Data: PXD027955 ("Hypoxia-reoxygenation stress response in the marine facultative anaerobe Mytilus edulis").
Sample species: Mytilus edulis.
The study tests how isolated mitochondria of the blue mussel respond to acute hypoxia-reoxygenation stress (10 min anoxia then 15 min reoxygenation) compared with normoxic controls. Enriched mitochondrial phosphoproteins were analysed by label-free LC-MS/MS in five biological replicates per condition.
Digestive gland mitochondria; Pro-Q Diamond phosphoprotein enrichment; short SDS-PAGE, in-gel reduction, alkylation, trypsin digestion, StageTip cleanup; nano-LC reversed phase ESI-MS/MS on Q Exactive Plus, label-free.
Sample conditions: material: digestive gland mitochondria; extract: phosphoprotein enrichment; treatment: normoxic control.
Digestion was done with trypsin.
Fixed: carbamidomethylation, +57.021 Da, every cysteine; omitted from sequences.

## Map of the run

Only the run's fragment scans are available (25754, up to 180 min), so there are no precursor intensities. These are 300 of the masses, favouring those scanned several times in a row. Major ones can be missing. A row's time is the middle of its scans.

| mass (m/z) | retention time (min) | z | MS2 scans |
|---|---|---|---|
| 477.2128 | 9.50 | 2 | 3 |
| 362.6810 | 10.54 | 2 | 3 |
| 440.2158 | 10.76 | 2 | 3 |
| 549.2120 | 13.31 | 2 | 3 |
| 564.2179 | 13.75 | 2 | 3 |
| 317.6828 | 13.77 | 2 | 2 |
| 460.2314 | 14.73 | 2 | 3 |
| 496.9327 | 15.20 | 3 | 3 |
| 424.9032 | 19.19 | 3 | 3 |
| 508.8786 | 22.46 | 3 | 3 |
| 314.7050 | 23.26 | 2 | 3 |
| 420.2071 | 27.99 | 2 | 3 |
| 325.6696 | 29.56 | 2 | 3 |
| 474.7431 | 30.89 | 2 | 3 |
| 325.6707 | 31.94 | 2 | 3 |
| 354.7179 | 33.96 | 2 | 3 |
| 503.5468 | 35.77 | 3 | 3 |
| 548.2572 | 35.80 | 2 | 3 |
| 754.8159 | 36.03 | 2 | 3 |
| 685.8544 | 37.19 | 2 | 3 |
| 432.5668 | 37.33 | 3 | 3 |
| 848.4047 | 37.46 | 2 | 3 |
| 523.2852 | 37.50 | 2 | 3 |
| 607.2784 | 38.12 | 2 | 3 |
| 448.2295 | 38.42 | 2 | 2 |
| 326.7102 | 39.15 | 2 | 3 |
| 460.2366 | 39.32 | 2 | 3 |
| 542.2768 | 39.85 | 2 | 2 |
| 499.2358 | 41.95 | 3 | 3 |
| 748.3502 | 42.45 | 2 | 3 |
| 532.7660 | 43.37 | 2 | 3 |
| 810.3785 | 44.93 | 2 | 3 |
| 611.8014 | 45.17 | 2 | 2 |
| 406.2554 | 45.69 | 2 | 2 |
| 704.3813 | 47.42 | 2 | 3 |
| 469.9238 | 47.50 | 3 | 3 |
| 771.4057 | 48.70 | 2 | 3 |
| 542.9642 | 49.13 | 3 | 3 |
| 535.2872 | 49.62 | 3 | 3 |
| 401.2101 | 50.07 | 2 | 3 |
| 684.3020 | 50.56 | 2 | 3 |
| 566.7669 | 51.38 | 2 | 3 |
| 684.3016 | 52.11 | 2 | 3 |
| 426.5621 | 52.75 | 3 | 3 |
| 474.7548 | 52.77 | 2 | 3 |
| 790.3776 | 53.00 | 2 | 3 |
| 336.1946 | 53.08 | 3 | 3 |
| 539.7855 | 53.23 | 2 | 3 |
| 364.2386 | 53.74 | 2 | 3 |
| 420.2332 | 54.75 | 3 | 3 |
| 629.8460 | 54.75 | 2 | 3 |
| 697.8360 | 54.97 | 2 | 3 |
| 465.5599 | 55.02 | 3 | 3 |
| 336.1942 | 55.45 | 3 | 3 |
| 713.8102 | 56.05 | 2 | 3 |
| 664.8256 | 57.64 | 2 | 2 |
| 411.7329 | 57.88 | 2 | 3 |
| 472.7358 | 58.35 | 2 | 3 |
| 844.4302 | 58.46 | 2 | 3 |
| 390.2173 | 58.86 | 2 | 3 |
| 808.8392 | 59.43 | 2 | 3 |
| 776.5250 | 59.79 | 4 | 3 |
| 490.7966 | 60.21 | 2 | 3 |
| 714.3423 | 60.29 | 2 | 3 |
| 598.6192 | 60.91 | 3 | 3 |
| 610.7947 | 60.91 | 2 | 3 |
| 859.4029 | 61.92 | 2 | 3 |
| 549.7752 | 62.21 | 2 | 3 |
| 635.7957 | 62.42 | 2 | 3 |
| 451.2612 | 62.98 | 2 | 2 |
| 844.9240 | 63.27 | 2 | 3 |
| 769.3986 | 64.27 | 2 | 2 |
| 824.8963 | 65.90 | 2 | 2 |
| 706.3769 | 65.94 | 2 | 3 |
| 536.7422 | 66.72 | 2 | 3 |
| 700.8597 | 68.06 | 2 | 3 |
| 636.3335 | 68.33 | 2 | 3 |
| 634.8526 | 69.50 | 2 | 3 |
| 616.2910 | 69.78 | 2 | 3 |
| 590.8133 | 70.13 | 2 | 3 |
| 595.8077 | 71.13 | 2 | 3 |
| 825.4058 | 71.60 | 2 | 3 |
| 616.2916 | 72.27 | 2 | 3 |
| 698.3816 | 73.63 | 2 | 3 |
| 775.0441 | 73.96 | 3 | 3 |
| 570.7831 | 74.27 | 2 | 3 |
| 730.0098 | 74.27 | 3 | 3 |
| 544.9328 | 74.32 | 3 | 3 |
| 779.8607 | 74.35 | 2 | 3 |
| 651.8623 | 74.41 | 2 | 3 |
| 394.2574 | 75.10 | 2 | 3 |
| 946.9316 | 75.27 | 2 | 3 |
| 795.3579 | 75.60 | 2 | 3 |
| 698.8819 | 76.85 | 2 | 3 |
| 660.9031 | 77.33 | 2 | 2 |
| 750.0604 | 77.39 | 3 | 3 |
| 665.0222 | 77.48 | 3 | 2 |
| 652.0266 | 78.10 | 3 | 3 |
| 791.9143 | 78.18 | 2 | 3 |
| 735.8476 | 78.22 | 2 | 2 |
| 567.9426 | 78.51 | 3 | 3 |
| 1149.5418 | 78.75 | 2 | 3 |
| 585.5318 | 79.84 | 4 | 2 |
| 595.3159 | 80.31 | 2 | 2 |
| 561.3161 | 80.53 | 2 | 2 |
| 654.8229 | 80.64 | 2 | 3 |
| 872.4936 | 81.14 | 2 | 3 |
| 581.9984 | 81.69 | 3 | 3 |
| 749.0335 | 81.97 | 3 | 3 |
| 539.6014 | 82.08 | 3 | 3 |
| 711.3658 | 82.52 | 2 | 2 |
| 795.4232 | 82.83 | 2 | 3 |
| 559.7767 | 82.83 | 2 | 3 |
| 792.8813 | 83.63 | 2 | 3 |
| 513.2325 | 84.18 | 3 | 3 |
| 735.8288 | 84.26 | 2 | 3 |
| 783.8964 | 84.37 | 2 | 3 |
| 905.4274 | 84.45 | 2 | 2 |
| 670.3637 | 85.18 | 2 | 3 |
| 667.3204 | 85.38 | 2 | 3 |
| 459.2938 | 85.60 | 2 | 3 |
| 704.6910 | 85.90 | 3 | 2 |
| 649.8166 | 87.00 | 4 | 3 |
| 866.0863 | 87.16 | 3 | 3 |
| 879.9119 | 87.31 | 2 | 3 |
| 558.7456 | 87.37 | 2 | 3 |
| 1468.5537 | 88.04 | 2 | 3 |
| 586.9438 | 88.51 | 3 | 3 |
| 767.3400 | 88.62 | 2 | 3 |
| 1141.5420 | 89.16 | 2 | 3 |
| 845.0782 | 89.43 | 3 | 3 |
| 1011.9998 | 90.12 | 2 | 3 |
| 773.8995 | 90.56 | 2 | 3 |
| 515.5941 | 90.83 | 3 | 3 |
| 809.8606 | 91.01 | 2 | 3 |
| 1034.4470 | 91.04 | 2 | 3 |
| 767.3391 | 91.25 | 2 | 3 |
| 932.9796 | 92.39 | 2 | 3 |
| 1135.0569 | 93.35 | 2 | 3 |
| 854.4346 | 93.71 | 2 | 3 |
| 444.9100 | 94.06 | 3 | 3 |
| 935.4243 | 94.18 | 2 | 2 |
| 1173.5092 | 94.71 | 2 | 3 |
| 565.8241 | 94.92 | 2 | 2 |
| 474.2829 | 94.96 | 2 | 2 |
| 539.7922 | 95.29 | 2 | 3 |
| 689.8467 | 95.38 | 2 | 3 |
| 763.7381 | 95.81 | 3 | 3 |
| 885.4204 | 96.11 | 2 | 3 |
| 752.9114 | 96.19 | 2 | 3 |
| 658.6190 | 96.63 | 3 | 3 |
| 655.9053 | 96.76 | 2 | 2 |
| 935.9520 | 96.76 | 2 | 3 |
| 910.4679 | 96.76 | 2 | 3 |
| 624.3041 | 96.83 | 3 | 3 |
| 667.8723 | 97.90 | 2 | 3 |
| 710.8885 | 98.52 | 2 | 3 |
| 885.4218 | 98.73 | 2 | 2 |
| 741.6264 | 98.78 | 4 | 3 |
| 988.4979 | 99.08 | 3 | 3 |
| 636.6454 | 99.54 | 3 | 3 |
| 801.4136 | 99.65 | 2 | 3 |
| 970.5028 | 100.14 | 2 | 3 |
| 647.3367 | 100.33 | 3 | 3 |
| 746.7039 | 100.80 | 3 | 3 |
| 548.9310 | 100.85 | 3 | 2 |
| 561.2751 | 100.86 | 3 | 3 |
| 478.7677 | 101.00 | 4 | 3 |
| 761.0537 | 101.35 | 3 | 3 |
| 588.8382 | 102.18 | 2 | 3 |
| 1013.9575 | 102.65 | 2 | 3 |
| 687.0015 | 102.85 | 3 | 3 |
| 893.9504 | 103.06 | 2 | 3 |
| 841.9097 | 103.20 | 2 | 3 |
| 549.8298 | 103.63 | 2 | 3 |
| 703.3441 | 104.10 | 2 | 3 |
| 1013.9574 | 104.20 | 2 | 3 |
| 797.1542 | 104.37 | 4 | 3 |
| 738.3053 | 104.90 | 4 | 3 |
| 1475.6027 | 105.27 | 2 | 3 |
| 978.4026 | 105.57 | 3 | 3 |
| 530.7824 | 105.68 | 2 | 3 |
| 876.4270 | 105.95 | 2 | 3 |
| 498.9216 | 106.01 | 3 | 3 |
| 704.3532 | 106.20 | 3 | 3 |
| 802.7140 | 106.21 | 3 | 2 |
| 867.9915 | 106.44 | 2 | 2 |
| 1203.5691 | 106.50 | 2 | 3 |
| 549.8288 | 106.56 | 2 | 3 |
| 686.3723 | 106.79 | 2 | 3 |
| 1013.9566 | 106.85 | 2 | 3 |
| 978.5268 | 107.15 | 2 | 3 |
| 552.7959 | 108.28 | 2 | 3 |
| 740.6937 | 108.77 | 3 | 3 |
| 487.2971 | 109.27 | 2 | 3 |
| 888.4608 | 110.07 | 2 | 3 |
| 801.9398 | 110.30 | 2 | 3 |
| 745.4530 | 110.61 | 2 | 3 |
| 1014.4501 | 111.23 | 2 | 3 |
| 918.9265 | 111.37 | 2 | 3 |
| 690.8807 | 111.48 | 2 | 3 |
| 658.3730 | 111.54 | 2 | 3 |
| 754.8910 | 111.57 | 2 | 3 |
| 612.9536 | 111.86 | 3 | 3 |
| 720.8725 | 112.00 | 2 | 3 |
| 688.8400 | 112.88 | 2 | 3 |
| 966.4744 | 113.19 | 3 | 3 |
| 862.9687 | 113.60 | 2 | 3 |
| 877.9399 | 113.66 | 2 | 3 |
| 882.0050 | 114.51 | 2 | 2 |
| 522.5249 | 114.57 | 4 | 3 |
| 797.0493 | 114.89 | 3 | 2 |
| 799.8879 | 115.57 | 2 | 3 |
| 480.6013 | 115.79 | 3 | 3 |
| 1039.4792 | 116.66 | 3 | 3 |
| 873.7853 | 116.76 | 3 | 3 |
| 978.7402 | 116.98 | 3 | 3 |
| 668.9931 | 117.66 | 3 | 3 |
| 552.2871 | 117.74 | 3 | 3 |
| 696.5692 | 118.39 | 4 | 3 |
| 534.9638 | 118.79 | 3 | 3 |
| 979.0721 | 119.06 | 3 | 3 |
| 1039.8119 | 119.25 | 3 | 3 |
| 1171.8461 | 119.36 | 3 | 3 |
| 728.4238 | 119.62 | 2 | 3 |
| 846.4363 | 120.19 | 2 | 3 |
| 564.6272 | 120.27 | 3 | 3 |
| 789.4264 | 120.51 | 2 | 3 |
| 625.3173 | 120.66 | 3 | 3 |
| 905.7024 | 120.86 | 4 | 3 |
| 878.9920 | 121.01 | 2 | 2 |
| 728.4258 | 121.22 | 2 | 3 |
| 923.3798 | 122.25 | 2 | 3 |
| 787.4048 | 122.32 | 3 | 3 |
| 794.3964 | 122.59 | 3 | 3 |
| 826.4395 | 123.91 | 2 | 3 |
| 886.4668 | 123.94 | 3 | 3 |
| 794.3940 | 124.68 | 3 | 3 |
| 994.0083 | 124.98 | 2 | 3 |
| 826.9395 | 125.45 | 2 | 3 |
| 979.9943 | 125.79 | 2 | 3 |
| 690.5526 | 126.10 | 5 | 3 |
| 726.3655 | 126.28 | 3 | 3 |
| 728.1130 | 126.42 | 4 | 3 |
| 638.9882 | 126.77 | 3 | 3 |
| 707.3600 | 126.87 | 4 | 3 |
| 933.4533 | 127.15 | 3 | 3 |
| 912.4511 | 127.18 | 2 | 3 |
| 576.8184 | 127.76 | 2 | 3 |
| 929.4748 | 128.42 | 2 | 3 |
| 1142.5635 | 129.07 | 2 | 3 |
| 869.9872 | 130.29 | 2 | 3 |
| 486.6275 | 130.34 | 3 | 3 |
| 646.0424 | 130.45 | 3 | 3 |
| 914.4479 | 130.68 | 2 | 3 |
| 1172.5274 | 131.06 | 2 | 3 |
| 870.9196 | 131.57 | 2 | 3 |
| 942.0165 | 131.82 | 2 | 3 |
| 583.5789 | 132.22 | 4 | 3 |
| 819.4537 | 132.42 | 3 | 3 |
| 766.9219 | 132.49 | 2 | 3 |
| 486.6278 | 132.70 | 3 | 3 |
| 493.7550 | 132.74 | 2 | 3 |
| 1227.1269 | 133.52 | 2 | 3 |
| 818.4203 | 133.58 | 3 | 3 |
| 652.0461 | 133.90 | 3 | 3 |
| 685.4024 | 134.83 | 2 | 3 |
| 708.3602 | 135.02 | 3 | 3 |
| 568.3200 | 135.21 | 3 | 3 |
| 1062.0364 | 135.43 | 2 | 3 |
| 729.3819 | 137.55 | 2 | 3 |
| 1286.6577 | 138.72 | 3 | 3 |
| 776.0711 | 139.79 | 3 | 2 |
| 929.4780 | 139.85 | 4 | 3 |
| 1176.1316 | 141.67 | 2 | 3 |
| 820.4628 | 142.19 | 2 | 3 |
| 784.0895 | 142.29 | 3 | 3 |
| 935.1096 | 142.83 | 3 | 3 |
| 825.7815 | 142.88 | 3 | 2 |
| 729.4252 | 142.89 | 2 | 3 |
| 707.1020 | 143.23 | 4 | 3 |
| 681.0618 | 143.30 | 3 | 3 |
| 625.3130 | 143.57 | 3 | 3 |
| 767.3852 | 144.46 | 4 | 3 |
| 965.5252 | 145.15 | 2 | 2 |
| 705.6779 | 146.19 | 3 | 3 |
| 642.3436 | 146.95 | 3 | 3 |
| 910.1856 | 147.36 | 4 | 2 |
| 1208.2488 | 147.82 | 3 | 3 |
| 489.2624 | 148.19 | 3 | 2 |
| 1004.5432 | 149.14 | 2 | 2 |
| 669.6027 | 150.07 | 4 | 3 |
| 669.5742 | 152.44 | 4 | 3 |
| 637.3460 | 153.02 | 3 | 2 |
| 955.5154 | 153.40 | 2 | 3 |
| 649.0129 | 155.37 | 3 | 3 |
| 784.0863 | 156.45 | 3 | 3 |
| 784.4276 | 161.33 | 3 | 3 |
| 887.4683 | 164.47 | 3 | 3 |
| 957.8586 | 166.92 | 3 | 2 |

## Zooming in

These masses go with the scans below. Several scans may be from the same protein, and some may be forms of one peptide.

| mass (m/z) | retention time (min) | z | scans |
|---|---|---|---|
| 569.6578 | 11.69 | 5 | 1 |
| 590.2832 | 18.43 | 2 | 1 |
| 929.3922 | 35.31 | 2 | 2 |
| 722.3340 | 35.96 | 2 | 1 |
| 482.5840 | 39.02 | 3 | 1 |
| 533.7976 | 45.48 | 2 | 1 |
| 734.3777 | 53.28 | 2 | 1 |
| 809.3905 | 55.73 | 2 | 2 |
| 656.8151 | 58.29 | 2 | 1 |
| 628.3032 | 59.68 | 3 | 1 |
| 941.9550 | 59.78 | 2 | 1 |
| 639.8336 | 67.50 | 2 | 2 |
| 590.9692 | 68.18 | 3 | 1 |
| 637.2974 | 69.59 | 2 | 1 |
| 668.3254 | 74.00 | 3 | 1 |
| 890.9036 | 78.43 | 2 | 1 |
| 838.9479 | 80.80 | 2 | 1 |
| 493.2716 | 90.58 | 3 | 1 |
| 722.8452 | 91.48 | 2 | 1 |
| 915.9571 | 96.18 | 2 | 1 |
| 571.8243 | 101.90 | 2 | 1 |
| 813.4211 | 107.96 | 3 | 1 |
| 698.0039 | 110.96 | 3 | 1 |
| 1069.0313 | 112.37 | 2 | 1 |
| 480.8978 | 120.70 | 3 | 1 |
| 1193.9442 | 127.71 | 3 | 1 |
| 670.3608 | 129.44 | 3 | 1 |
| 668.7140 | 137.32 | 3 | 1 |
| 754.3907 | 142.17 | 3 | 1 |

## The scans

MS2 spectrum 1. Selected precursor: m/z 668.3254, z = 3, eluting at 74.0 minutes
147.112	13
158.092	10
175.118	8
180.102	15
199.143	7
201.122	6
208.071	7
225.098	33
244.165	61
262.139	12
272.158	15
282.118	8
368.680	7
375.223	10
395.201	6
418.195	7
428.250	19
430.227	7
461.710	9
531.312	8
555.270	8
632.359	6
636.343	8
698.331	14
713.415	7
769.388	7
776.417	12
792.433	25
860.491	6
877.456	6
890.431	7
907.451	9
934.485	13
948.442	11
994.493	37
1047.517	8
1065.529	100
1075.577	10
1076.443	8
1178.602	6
Shortlist:
#1 SHGIFHGADFGTGSTGVLDK: 99%
Ion assignments:
147.112  y1
262.139  y2
375.223  y3
531.312  y5
632.359  y6
776.417  y8
877.456  y9
934.485  y10
225.098  b2
282.118  b3
395.201  b4
368.680  b7(2+)
461.710  b9(2+)
430.227  y9-H2O(2+)

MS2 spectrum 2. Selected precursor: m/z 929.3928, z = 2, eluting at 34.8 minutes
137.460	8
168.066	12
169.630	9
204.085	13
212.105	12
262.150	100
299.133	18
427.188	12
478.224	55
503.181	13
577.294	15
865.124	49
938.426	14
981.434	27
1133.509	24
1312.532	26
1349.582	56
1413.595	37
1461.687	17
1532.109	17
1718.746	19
Shortlist:
#1 STQQTDSEEQM(ox)VTDSR: 90%
Ion assignments:
262.150  y2
478.224  y4
577.294  y5
981.434  y8
1312.532  y11
1413.595  y12
1133.509  y10-CH4SO
1349.582  y12-CH4SO
299.133  b3-H2O
427.188  b4-H2O

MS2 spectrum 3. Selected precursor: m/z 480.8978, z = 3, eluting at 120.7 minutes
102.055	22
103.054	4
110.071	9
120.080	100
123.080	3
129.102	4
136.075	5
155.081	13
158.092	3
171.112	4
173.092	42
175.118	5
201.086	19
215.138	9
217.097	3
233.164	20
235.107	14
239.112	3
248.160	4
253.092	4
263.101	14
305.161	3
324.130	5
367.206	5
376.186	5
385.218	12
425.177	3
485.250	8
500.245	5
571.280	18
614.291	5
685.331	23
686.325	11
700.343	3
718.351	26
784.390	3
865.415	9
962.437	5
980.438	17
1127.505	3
Shortlist:
#1 AELFDFFADHTK: 99%
Ion assignments:
248.160  y2
385.218  y3
500.245  y4
571.280  y5
718.351  y6
865.415  y7
980.438  y8
1127.505  y9
685.331  y11(2+)
201.086  b2
129.102  y1-H2O
367.206  y3-H2O
700.343  y6-H2O
962.437  y8-H2O
173.092  a2
235.107  internal FD-CO
239.112  internal HT
253.092  internal DH
263.101  internal FD
324.130  internal ADH
376.186  internal LFD
425.177  internal ADHT
102.055  imm E
110.071  imm H
120.080  imm F

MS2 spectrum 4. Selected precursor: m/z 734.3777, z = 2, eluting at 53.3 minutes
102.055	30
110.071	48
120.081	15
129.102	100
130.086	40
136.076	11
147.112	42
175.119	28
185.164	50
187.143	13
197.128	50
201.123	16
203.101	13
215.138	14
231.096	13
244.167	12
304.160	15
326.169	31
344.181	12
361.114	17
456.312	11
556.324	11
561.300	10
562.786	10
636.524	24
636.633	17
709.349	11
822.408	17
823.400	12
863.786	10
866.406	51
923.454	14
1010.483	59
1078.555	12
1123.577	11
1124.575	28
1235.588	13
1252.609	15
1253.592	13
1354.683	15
Shortlist:
#1 ITELSTNFKEER as its M+1 isotope: 99%
Ion assignments:
175.119  y1
304.160  y2
561.300  y4
822.408  y6
923.454  y7
1010.483  y8
1123.577  y9
1252.609  y10
215.138  b2
344.181  b3
1235.588  y10-NH3
197.128  b2-H2O
326.169  b3-H2O
187.143  a2
102.055  imm E
120.081  imm F
1124.575  y9 iso1

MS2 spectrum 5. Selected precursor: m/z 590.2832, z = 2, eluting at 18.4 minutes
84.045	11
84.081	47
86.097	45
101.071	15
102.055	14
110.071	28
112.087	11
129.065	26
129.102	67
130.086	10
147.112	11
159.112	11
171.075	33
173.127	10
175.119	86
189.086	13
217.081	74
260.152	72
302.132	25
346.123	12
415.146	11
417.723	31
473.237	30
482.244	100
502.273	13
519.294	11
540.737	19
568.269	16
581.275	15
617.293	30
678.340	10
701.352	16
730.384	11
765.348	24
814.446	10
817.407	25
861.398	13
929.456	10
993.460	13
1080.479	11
Shortlist: none found

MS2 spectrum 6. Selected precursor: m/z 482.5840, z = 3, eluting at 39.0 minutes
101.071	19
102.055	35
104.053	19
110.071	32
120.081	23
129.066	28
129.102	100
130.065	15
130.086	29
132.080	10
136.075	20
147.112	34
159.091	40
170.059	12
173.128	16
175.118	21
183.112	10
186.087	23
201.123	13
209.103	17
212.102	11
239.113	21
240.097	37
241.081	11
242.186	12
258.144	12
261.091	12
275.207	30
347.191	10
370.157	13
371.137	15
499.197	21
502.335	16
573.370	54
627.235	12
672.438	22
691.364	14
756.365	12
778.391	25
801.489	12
Shortlist:
#1 QQMEQEVANIKK: 99%
Ion assignments:
147.112  y1
275.207  y2
502.335  y4
573.370  y5
672.438  y6
129.102  y1-H2O
130.086  y1-NH3
239.113  b2-H2O
240.097  b2-NH3
370.157  b3-H2O
371.137  b3-NH3
499.197  b4-H2O
101.071  a1
102.055  imm E
104.053  imm M

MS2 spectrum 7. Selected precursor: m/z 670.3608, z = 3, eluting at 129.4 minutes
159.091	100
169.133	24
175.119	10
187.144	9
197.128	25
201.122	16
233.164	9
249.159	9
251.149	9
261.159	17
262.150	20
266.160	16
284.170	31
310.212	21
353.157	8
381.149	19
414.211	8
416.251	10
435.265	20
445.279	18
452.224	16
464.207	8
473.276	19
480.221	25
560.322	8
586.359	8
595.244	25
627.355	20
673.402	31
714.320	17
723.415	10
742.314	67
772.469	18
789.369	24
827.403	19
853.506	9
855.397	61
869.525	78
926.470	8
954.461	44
Shortlist:
#1 AGDHVDFIVWPVLYLHK: 99%
Ion assignments:
284.170  y2
560.322  y4
673.402  y5
772.469  y6
869.525  y7
435.265  y7(2+)
381.149  b4
480.221  b5
595.244  b6
742.314  b7
855.397  b8
954.461  b9
266.160  y2-H2O
353.157  a4
452.224  a5
714.320  a7
827.403  a8
926.470  a9
169.133  internal PV-CO
197.128  internal PV
233.164  internal FI-CO
251.149  internal LH
261.159  internal FI
310.212  internal PVL
414.211  internal YLH
473.276  internal PVLY
586.359  internal PVLYL
723.415  internal PVLYLH
159.091  imm W

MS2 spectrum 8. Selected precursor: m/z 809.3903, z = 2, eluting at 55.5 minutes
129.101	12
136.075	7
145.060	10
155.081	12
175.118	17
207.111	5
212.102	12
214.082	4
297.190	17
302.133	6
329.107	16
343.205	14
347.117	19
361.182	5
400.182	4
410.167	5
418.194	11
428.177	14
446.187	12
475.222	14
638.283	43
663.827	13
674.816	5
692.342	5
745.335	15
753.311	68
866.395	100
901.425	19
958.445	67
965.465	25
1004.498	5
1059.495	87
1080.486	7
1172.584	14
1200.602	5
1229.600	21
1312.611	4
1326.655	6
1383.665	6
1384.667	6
Shortlist: no confident match

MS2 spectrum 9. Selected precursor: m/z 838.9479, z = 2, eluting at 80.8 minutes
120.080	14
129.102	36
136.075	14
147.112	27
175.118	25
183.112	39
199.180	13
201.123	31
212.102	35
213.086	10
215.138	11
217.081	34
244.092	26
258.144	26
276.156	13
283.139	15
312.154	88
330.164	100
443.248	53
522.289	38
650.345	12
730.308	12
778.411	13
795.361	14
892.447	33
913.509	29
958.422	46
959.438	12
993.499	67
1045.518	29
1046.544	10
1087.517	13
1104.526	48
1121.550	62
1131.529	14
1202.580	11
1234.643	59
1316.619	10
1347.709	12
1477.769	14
Shortlist:
#1 ISELLQTNQQFVEK: 99%
Ion assignments:
147.112  y1
276.156  y2
522.289  y4
650.345  y5
778.411  y6
892.447  y7
993.499  y8
1121.550  y9
1234.643  y10
1347.709  y11
201.123  b2
330.164  b3
443.248  b4
129.102  y1-H2O
258.144  y2-H2O
1104.526  y9-NH3
183.112  b2-H2O
312.154  b3-H2O
217.081  internal SE
120.080  imm F

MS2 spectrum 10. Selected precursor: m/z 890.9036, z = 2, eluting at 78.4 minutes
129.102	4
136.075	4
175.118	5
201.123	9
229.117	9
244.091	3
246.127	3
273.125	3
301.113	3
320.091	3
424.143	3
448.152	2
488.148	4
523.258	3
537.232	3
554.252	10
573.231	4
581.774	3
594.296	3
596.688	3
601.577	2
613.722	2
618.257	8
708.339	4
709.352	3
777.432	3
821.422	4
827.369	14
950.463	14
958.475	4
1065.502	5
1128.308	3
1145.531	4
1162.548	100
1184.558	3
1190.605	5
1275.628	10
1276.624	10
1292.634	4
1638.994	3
Shortlist:
#1 GM(ox)DGQIPDELNANYAR as its M+1 isotope: 99%
Ion assignments:
175.118  y1
523.258  y4
594.296  y5
708.339  y6
821.422  y7
950.463  y8
1065.502  y9
1162.548  y10
581.774  y10(2+)
1275.628  y11
320.091  b3
618.257  b6
488.148  b5-NH3
554.252  b6-CH4SO
301.113  internal DGQ
136.075  imm Y
1276.624  y11 iso1

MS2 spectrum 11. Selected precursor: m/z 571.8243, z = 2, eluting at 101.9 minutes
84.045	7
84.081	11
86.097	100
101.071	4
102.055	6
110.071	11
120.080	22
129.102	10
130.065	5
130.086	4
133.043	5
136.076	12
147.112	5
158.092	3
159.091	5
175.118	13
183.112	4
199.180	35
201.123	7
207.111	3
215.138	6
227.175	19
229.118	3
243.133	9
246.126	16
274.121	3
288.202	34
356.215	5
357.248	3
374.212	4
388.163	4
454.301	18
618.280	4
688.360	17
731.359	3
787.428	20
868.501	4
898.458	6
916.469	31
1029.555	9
Shortlist:
#1 ILEVDGIDLR: 99%
Ion assignments:
175.118  y1
288.202  y2
688.360  y6
787.428  y7
916.469  y8
1029.555  y9
227.175  b2
356.215  b3
158.092  y1-NH3
898.458  y8-H2O
199.180  a2
201.123  internal EV-CO
215.138  internal LE-CO
229.118  internal EV
243.133  internal LE
84.045  imm E-H2O
86.097  imm L/I
102.055  imm E

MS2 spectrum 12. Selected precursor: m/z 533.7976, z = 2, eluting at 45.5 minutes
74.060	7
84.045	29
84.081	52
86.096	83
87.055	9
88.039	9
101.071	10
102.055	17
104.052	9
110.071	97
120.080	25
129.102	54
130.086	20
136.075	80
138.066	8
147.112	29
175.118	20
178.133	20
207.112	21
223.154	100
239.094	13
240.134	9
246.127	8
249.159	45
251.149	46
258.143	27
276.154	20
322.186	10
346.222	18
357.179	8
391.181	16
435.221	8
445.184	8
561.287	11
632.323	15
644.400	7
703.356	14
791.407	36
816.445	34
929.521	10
Shortlist:
#1 HILAAGLDEK: 99%
Ion assignments:
147.112  y1
276.154  y2
391.181  y3
561.287  y5
632.323  y6
703.356  y7
816.445  y8
929.521  y9
251.149  b2
129.102  y1-H2O
130.086  y1-NH3
258.143  y2-H2O
346.222  b3-H2O
223.154  a2
84.045  imm E-H2O
84.081  imm K-NH3
86.096  imm L/I
88.039  imm D
102.055  imm E
110.071  imm H

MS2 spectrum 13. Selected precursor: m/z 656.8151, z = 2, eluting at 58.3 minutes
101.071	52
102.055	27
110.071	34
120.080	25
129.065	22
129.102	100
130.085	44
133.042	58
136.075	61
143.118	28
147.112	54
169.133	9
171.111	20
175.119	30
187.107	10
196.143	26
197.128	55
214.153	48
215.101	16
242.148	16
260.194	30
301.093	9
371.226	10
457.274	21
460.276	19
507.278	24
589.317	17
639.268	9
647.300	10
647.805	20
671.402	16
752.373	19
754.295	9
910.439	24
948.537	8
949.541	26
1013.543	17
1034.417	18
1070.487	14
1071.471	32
Shortlist:
#1 QLCGTYEAELK as its M+1 isotope: 99%
Ion assignments:
147.112  y1
260.194  y2
460.276  y4
589.317  y5
752.373  y6
910.439  y8
1070.487  y9
242.148  b2
129.102  y1-H2O
130.085  y1-NH3
371.226  y3-H2O
1034.417  b9-H2O
101.071  a1
214.153  a2
647.300  prec-H2O(2+)
647.805  prec-NH3(2+)
102.055  imm E
133.042  imm C(cam)
136.075  imm Y

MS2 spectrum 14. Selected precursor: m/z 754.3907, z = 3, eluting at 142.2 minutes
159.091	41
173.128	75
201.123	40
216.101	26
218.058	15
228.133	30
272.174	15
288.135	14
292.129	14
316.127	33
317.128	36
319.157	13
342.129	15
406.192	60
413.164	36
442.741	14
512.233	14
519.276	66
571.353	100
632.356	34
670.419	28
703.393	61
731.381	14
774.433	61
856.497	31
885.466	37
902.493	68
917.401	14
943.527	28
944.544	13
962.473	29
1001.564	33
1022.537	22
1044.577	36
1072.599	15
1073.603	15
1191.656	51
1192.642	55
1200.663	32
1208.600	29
Shortlist: unknown

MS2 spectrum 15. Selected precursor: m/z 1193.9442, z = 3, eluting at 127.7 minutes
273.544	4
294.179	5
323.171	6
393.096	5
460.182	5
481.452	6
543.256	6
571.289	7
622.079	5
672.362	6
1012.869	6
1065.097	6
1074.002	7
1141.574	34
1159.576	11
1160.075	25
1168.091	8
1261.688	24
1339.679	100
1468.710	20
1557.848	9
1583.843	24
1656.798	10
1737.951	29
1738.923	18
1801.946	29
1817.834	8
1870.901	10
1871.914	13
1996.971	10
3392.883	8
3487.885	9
Shortlist:
#1 VLFTEGKPLFEPPQPIESTEPTPEQILEQER as its M+1 isotope: 60%
Ion assignments:
1141.574  y9
571.289  y9(2+)
1339.679  y11
1468.710  y12
1656.798  y14
1159.576  y20(2+)
1261.688  b11
1583.843  b14
543.256  y4-H2O
1160.075  b21-H2O(2+)
323.171  internal PPQ

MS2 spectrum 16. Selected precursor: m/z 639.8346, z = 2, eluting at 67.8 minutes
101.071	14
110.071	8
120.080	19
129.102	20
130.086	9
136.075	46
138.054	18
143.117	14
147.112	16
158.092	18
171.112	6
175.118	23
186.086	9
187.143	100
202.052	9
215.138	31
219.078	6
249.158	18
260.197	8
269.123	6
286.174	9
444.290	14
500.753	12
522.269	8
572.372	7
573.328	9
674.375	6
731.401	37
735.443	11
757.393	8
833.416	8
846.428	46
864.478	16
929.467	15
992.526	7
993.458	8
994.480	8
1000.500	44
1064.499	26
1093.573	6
Shortlist:
#1 NATQEYAAAVLK: 99%
Ion assignments:
147.112  y1
260.197  y2
572.372  y6
735.443  y7
864.478  y8
992.526  y9
1093.573  y10
186.086  b2
129.102  y1-H2O
130.086  y1-NH3
269.123  b3-H2O
158.092  a2
101.071  imm Q
136.075  imm Y

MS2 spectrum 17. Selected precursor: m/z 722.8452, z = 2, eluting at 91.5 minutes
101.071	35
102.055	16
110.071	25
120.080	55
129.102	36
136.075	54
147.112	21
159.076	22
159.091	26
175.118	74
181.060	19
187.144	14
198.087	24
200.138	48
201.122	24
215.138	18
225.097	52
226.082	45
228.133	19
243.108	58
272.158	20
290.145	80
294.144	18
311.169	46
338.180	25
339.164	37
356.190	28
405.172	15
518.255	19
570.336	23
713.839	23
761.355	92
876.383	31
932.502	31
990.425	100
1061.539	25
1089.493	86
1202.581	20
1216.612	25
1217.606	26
Shortlist:
#1 QNIVNDGWLDDR: 99%
Ion assignments:
175.118  y1
290.145  y2
405.172  y3
518.255  y4
761.355  y6
876.383  y7
990.425  y8
1089.493  y9
1202.581  y10
243.108  b2
356.190  b3
225.097  b2-H2O
226.082  b2-NH3
338.180  b3-H2O
339.164  b3-NH3
101.071  a1
713.839  prec-H2O(2+)
200.138  internal NI-CO
228.133  internal NI
159.091  imm W

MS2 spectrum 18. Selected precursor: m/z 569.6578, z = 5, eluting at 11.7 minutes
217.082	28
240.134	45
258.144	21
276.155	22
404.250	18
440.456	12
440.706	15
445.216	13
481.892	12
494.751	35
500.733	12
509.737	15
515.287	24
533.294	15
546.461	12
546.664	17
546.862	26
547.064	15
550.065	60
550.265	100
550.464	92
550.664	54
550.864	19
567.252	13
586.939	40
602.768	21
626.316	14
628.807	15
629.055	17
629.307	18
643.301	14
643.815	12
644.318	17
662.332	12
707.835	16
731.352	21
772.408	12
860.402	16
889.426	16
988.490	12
Shortlist: unassigned

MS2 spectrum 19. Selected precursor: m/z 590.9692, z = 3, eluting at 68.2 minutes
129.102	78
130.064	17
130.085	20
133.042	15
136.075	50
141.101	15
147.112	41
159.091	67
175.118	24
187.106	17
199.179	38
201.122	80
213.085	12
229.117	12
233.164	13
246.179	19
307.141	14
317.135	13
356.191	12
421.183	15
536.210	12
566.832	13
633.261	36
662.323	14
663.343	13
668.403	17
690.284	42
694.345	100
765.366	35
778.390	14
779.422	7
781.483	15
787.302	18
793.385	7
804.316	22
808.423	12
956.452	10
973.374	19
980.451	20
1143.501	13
Shortlist:
#1 LKNQIALWNGPDNCK: 99%
Ion assignments:
147.112  y1
307.141  y2
421.183  y3
536.210  y4
633.261  y5
317.135  y5(2+)
690.284  y6
804.316  y7
765.366  y13(2+)
668.403  b6
781.483  b7
129.102  y1-H2O
130.085  y1-NH3
787.302  y7-NH3
973.374  y8-NH3
356.191  internal NQI
133.042  imm C(cam)
159.091  imm W

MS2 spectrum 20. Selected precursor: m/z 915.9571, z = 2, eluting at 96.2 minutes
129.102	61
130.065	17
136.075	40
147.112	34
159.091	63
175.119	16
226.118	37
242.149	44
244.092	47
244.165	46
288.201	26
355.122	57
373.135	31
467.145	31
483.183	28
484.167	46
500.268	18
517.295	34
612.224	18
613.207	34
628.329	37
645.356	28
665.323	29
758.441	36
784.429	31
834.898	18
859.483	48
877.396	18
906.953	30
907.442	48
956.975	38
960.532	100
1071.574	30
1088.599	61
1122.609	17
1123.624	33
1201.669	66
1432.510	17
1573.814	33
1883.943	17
Shortlist:
#1 QENEELQTTIQQLEK: 99%
Ion assignments:
147.112  y1
517.295  y4
645.356  y5
758.441  y6
859.483  y7
960.532  y8
1088.599  y9
1201.669  y10
1573.814  y13
129.102  y1-H2O
500.268  y4-NH3
628.329  y5-NH3
1071.574  y9-NH3
355.122  b3-NH3
483.183  b4-H2O
484.167  b4-NH3
612.224  b5-H2O
613.207  b5-NH3
906.953  prec-H2O(2+)
907.442  prec-NH3(2+)
242.149  internal LQ
244.092  internal EN
373.135  internal ENE

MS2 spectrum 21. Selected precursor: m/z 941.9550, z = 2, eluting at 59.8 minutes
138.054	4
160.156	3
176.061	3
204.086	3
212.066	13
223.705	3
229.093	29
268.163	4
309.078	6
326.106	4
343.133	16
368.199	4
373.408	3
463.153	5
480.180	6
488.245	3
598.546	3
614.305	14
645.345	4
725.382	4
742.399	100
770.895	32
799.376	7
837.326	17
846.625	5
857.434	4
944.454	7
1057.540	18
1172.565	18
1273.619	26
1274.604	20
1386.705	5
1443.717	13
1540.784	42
Shortlist:
#1 NNNPGITDLSDPNRPMK: 99%
Ion assignments:
645.345  y5
742.399  y6
857.434  y7
944.454  y8
1057.540  y9
1172.565  y10
1273.619  y11
1386.705  y12
1443.717  y13
1540.784  y14
770.895  y14(2+)
229.093  b2
343.133  b3
725.382  y6-NH3
212.066  b2-NH3
326.106  b3-NH3
480.180  b5-NH3
268.163  internal PGI
368.199  internal PNR

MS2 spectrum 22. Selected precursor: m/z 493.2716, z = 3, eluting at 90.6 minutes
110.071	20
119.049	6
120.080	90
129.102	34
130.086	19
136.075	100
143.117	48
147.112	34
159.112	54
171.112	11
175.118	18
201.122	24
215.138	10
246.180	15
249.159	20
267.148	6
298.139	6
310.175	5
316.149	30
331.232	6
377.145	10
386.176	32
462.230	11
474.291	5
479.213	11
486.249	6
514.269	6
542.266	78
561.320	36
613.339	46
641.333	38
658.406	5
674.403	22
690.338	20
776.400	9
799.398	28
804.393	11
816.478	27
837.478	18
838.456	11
Shortlist:
#1 RNDVGVYISDIVK: 99%
Ion assignments:
147.112  y1
246.180  y2
474.291  y4
561.320  y5
674.403  y6
386.176  b3
542.266  b5
641.333  b6
804.393  b7
129.102  y1-H2O
130.086  y1-NH3
514.269  a5
613.339  a6
776.400  a7
201.122  internal IS
298.139  internal ISD-H2O
316.149  internal ISD
479.213  internal YISD
136.075  imm Y

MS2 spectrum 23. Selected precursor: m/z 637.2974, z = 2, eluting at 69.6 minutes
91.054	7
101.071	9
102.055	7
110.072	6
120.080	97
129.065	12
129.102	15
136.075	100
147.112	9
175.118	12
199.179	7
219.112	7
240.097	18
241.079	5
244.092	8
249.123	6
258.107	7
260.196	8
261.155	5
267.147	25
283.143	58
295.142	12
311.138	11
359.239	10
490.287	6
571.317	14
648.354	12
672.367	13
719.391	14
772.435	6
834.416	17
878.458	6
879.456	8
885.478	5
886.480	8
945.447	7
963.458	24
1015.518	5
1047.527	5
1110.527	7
Shortlist:
#1 YFEDAGTTELK: 99%
Ion assignments:
147.112  y1
260.196  y2
490.287  y4
648.354  y6
719.391  y7
834.416  y8
963.458  y9
1110.527  y10
311.138  b2
129.102  y1-H2O
945.447  y9-H2O
283.143  a2
101.071  internal AG-CO
129.065  internal AG
244.092  internal DAG
102.055  imm E
120.080  imm F
136.075  imm Y

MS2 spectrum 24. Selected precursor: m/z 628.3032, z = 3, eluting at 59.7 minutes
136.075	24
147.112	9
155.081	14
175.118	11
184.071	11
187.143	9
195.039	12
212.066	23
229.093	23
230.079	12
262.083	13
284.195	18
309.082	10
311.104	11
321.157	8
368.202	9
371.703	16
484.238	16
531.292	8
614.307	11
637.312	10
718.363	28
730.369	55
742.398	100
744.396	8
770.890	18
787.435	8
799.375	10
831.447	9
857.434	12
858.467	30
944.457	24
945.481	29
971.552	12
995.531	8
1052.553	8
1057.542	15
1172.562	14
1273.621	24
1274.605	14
Same neutral mass as scan 21, in a different charge state and at about the same time. Recurring here: scan 21's b2, y6, y7, y8, y9, y10, y11 and y14(2+).
Shortlist:
#1 NNNPGITDLSDPNRPMK: 90%
Ion assignments:
147.112  y1
742.398  y6
371.703  y6(2+)
857.434  y7
944.457  y8
1057.542  y9
1172.562  y10
1273.621  y11
637.312  y11(2+)
770.890  y14(2+)
229.093  b2
212.066  b2-NH3
155.081  internal PG
368.202  internal PNR
484.238  internal PGITD

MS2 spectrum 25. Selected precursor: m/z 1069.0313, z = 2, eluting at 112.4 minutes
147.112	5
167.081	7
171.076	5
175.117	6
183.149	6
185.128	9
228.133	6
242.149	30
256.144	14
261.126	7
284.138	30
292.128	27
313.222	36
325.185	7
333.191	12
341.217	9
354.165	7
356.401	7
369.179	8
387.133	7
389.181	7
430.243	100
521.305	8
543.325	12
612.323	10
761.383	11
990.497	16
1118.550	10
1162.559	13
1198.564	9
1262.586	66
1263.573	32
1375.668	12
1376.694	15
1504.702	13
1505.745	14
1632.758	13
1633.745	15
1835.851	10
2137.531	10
Shortlist:
#1 LAGVYQELGSEETESLPWK as its M+1 isotope: 99%
Ion assignments:
147.112  y1
333.191  y2
430.243  y3
543.325  y4
1118.550  y9
1262.586  y11
1375.668  y12
1504.702  y13
1632.758  y14
185.128  b2
242.149  b3
341.217  b4
761.383  b7
313.222  a4
228.133  internal AGV
256.144  internal PW-CO
284.138  internal PW
292.128  internal YQ

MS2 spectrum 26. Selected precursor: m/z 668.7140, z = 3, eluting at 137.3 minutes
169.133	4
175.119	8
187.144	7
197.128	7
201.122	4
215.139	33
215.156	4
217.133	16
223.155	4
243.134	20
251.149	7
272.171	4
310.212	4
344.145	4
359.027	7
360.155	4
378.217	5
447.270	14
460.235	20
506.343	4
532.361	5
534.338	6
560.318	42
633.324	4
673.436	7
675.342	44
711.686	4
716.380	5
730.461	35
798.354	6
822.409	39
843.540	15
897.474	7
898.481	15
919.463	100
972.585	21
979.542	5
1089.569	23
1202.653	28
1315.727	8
Shortlist:
#1 IEPVLHLLGIPFDTNVAR: 99%
Ion assignments:
175.119  y1
560.318  y5
675.342  y6
822.409  y7
919.463  y8
460.235  y8(2+)
1089.569  y10
1202.653  y11
1315.727  y12
243.134  b2
972.585  b9
215.139  a2
169.133  internal PV-CO
197.128  internal PV
223.155  internal LH-CO
251.149  internal LH
310.212  internal PVL
360.155  internal PFD
447.270  internal PVLH
673.436  internal PVLHLL

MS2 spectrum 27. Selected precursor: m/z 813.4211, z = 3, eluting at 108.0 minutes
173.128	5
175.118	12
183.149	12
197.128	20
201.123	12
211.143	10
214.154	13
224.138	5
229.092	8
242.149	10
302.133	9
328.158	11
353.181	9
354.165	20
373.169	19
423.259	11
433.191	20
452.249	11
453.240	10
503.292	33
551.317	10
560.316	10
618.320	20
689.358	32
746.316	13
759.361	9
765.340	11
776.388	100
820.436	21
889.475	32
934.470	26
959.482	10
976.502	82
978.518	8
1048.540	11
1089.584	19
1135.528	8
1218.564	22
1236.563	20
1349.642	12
Shortlist:
#1 ATEAVTGDKDFTLLSISADNTIR: 99%
Ion assignments:
175.118  y1
503.292  y4
618.320  y5
689.358  y6
776.388  y7
889.475  y8
976.502  y9
1089.584  y10
302.133  b3
373.169  b4
1135.528  b11
1236.563  b12
1349.642  b13
759.361  y7-NH3
959.482  y9-NH3
1218.564  b12-H2O
173.128  internal VT-CO
201.123  internal VT

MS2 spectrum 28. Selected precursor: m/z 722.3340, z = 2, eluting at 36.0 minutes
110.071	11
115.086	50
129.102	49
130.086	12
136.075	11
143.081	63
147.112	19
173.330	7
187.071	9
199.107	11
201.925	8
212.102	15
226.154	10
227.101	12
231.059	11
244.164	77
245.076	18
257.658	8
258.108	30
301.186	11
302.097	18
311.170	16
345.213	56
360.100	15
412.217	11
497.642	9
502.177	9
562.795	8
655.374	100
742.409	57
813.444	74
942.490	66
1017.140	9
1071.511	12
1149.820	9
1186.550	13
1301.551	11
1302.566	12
Shortlist:
#1 AADDEEASPNVTPK: 99%
Ion assignments:
147.112  y1
244.164  y2
345.213  y3
655.374  y6
742.409  y7
813.444  y8
942.490  y9
1186.550  y11
143.081  b2
258.108  b3
502.177  b5
129.102  y1-H2O
130.086  y1-NH3
226.154  y2-H2O
115.086  a2
187.071  internal AD
199.107  internal TP
212.102  internal PN
231.059  internal DD
245.076  internal DE
302.097  internal ADD
311.170  internal PNV
360.100  internal DDE
412.217  internal PNVT

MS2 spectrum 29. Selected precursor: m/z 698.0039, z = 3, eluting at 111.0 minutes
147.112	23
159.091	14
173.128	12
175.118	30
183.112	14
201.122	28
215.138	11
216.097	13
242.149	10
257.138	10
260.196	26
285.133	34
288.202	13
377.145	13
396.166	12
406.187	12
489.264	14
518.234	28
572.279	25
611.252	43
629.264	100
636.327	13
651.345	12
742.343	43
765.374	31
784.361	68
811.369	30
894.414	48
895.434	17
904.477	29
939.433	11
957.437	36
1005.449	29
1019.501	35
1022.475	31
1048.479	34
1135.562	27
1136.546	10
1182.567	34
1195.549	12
Shortlist:
#1 HFESQISQIQEEFNDIK: 99%
Ion assignments:
147.112  y1
260.196  y2
489.264  y4
636.327  y5
765.374  y6
894.414  y7
1022.475  y8
1135.562  y9
285.133  b2
629.264  b5
742.343  b6
957.437  b8
1005.449  y8-NH3
895.434  y15-H2O(2+)
396.166  b3-H2O
611.252  b5-H2O
811.369  b7-H2O
406.187  b7-H2O(2+)
939.433  b8-H2O
257.138  a2
173.128  internal IS-CO
183.112  internal IS-H2O
201.122  internal IS
216.097  internal SQ
242.149  internal QI
377.145  internal FND

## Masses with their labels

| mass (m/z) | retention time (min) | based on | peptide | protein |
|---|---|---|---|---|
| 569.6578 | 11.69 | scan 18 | unknown | - |
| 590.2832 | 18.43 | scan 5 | unknown | - |
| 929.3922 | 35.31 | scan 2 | STQQTDSEEQM(ox)VTDSR | COPS7 (A0A8S3UTK1) |
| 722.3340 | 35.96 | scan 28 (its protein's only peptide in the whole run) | AADDEEASPNVTPK | Radial spoke head 1 homolog (A0A8S3RFC1) (rests on one peptide) |
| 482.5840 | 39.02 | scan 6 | QQMEQEVANIKK | COPS7 (A0A8S3UTK1) |
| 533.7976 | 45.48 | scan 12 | HILAAGLDEK | PREB (A0A8S3QFF7) |
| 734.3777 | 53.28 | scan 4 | ITELSTNFKEER as its M+1 isotope | peptidylprolyl isomerase (A0A8S3TYQ9) |
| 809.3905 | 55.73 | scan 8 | unknown | - |
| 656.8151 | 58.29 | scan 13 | QLCGTYEAELK as its M+1 isotope | PSMD12 (A0A8S3RQD4) |
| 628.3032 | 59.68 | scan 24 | NNNPGITDLSDPNRPMK | Mitochondria-eating protein (A0A8S3S2N4) |
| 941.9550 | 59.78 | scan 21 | NNNPGITDLSDPNRPMK | Mitochondria-eating protein (A0A8S3S2N4) |
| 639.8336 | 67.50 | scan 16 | NATQEYAAAVLK | MPDZ (A0A8S3V2I2) |
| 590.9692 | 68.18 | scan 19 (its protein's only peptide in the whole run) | LKNQIALWNGPDNCK | Uncharacterized protein (A0A8S3UD98) (rests on one peptide) |
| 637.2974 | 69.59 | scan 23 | YFEDAGTTELK | PSMD12 (A0A8S3RQD4) |
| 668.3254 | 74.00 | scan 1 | SHGIFHGADFGTGSTGVLDK | CPD (A0A8S3RAL8) |
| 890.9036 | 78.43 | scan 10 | GM(ox)DGQIPDELNANYAR as its M+1 isotope | Sperm flagellar protein 2 (A0A8S3S1H1) |
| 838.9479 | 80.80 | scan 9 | ISELLQTNQQFVEK | peptidylprolyl isomerase (A0A8S3TYQ9) |
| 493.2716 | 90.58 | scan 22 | RNDVGVYISDIVK | MPDZ (A0A8S3V2I2) |
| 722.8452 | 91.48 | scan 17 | QNIVNDGWLDDR | Sperm flagellar protein 2 (A0A8S3S1H1) |
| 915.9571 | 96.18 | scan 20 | QENEELQTTIQQLEK | peptidylprolyl isomerase (A0A8S3TYQ9) |
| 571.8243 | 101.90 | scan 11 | ILEVDGIDLR | MPDZ (A0A8S3V2I2) |
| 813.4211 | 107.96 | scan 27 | ATEAVTGDKDFTLLSISADNTIR | PREB (A0A8S3QFF7) |
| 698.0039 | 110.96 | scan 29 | HFESQISQIQEEFNDIK | peptidylprolyl isomerase (A0A8S3TYQ9) |
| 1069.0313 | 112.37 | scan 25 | LAGVYQELGSEETESLPWK as its M+1 isotope | Sperm flagellar protein 2 (A0A8S3S1H1) |
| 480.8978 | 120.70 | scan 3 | AELFDFFADHTK | Sperm flagellar protein 2 (A0A8S3S1H1) |
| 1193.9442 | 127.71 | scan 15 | VLFTEGKPLFEPPQPIESTEPTPEQILEQER as its M+1 isotope (uncertain) | Sperm flagellar protein 2 (A0A8S3S1H1), if the peptide is right |
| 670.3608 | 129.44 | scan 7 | AGDHVDFIVWPVLYLHK | Mitochondria-eating protein (A0A8S3S2N4) |
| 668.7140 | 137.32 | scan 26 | IEPVLHLLGIPFDTNVAR | Sperm flagellar protein 2 (A0A8S3S1H1) |
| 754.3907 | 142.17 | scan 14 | unknown | - |

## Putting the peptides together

- Scans 2 and 6: 2 peptides of COPS7 (MEDL_60565, A0A8S3UTK1). These scans cover residues 190-201 and 205-220 of its 248 residues.
- Scans 3, 10, 17, 25 and 26: 5 peptides of Sperm flagellar protein 2 (MEDL_24799, A0A8S3S1H1). These scans cover residues 66-83, 1144-1155, 1187-1202, 1683-1694 and 1809-1827 of its 1870 residues. Scan 15 may belong here too.
- Scans 4, 9, 20 and 29: 4 peptides of peptidylprolyl isomerase (MEDL_49013, A0A8S3TYQ9). These scans cover residues 568-581, 674-685, 690-706 and 802-816 of its 1250 residues.
- Scans 7, 21 and 24: 2 peptides of Mitochondria-eating protein (MEDL_28628, A0A8S3S2N4). These scans cover residues 228-244 and 415-431 of its 448 residues.
- Scans 11, 16 and 22: 3 peptides of MPDZ (MEDL_60735, A0A8S3V2I2). These scans cover residues 607-616, 1086-1098 and 1124-1135 of its 1249 residues.
- Scans 12 and 27: 2 peptides of PREB (MEDL_9199, A0A8S3QFF7). These scans cover residues 84-93 and 352-374 of its 409 residues.
- Scans 13 and 23: 2 peptides of PSMD12 (MEDL_23146, A0A8S3RQD4). These scans cover residues 219-229 and 325-335 of its 422 residues.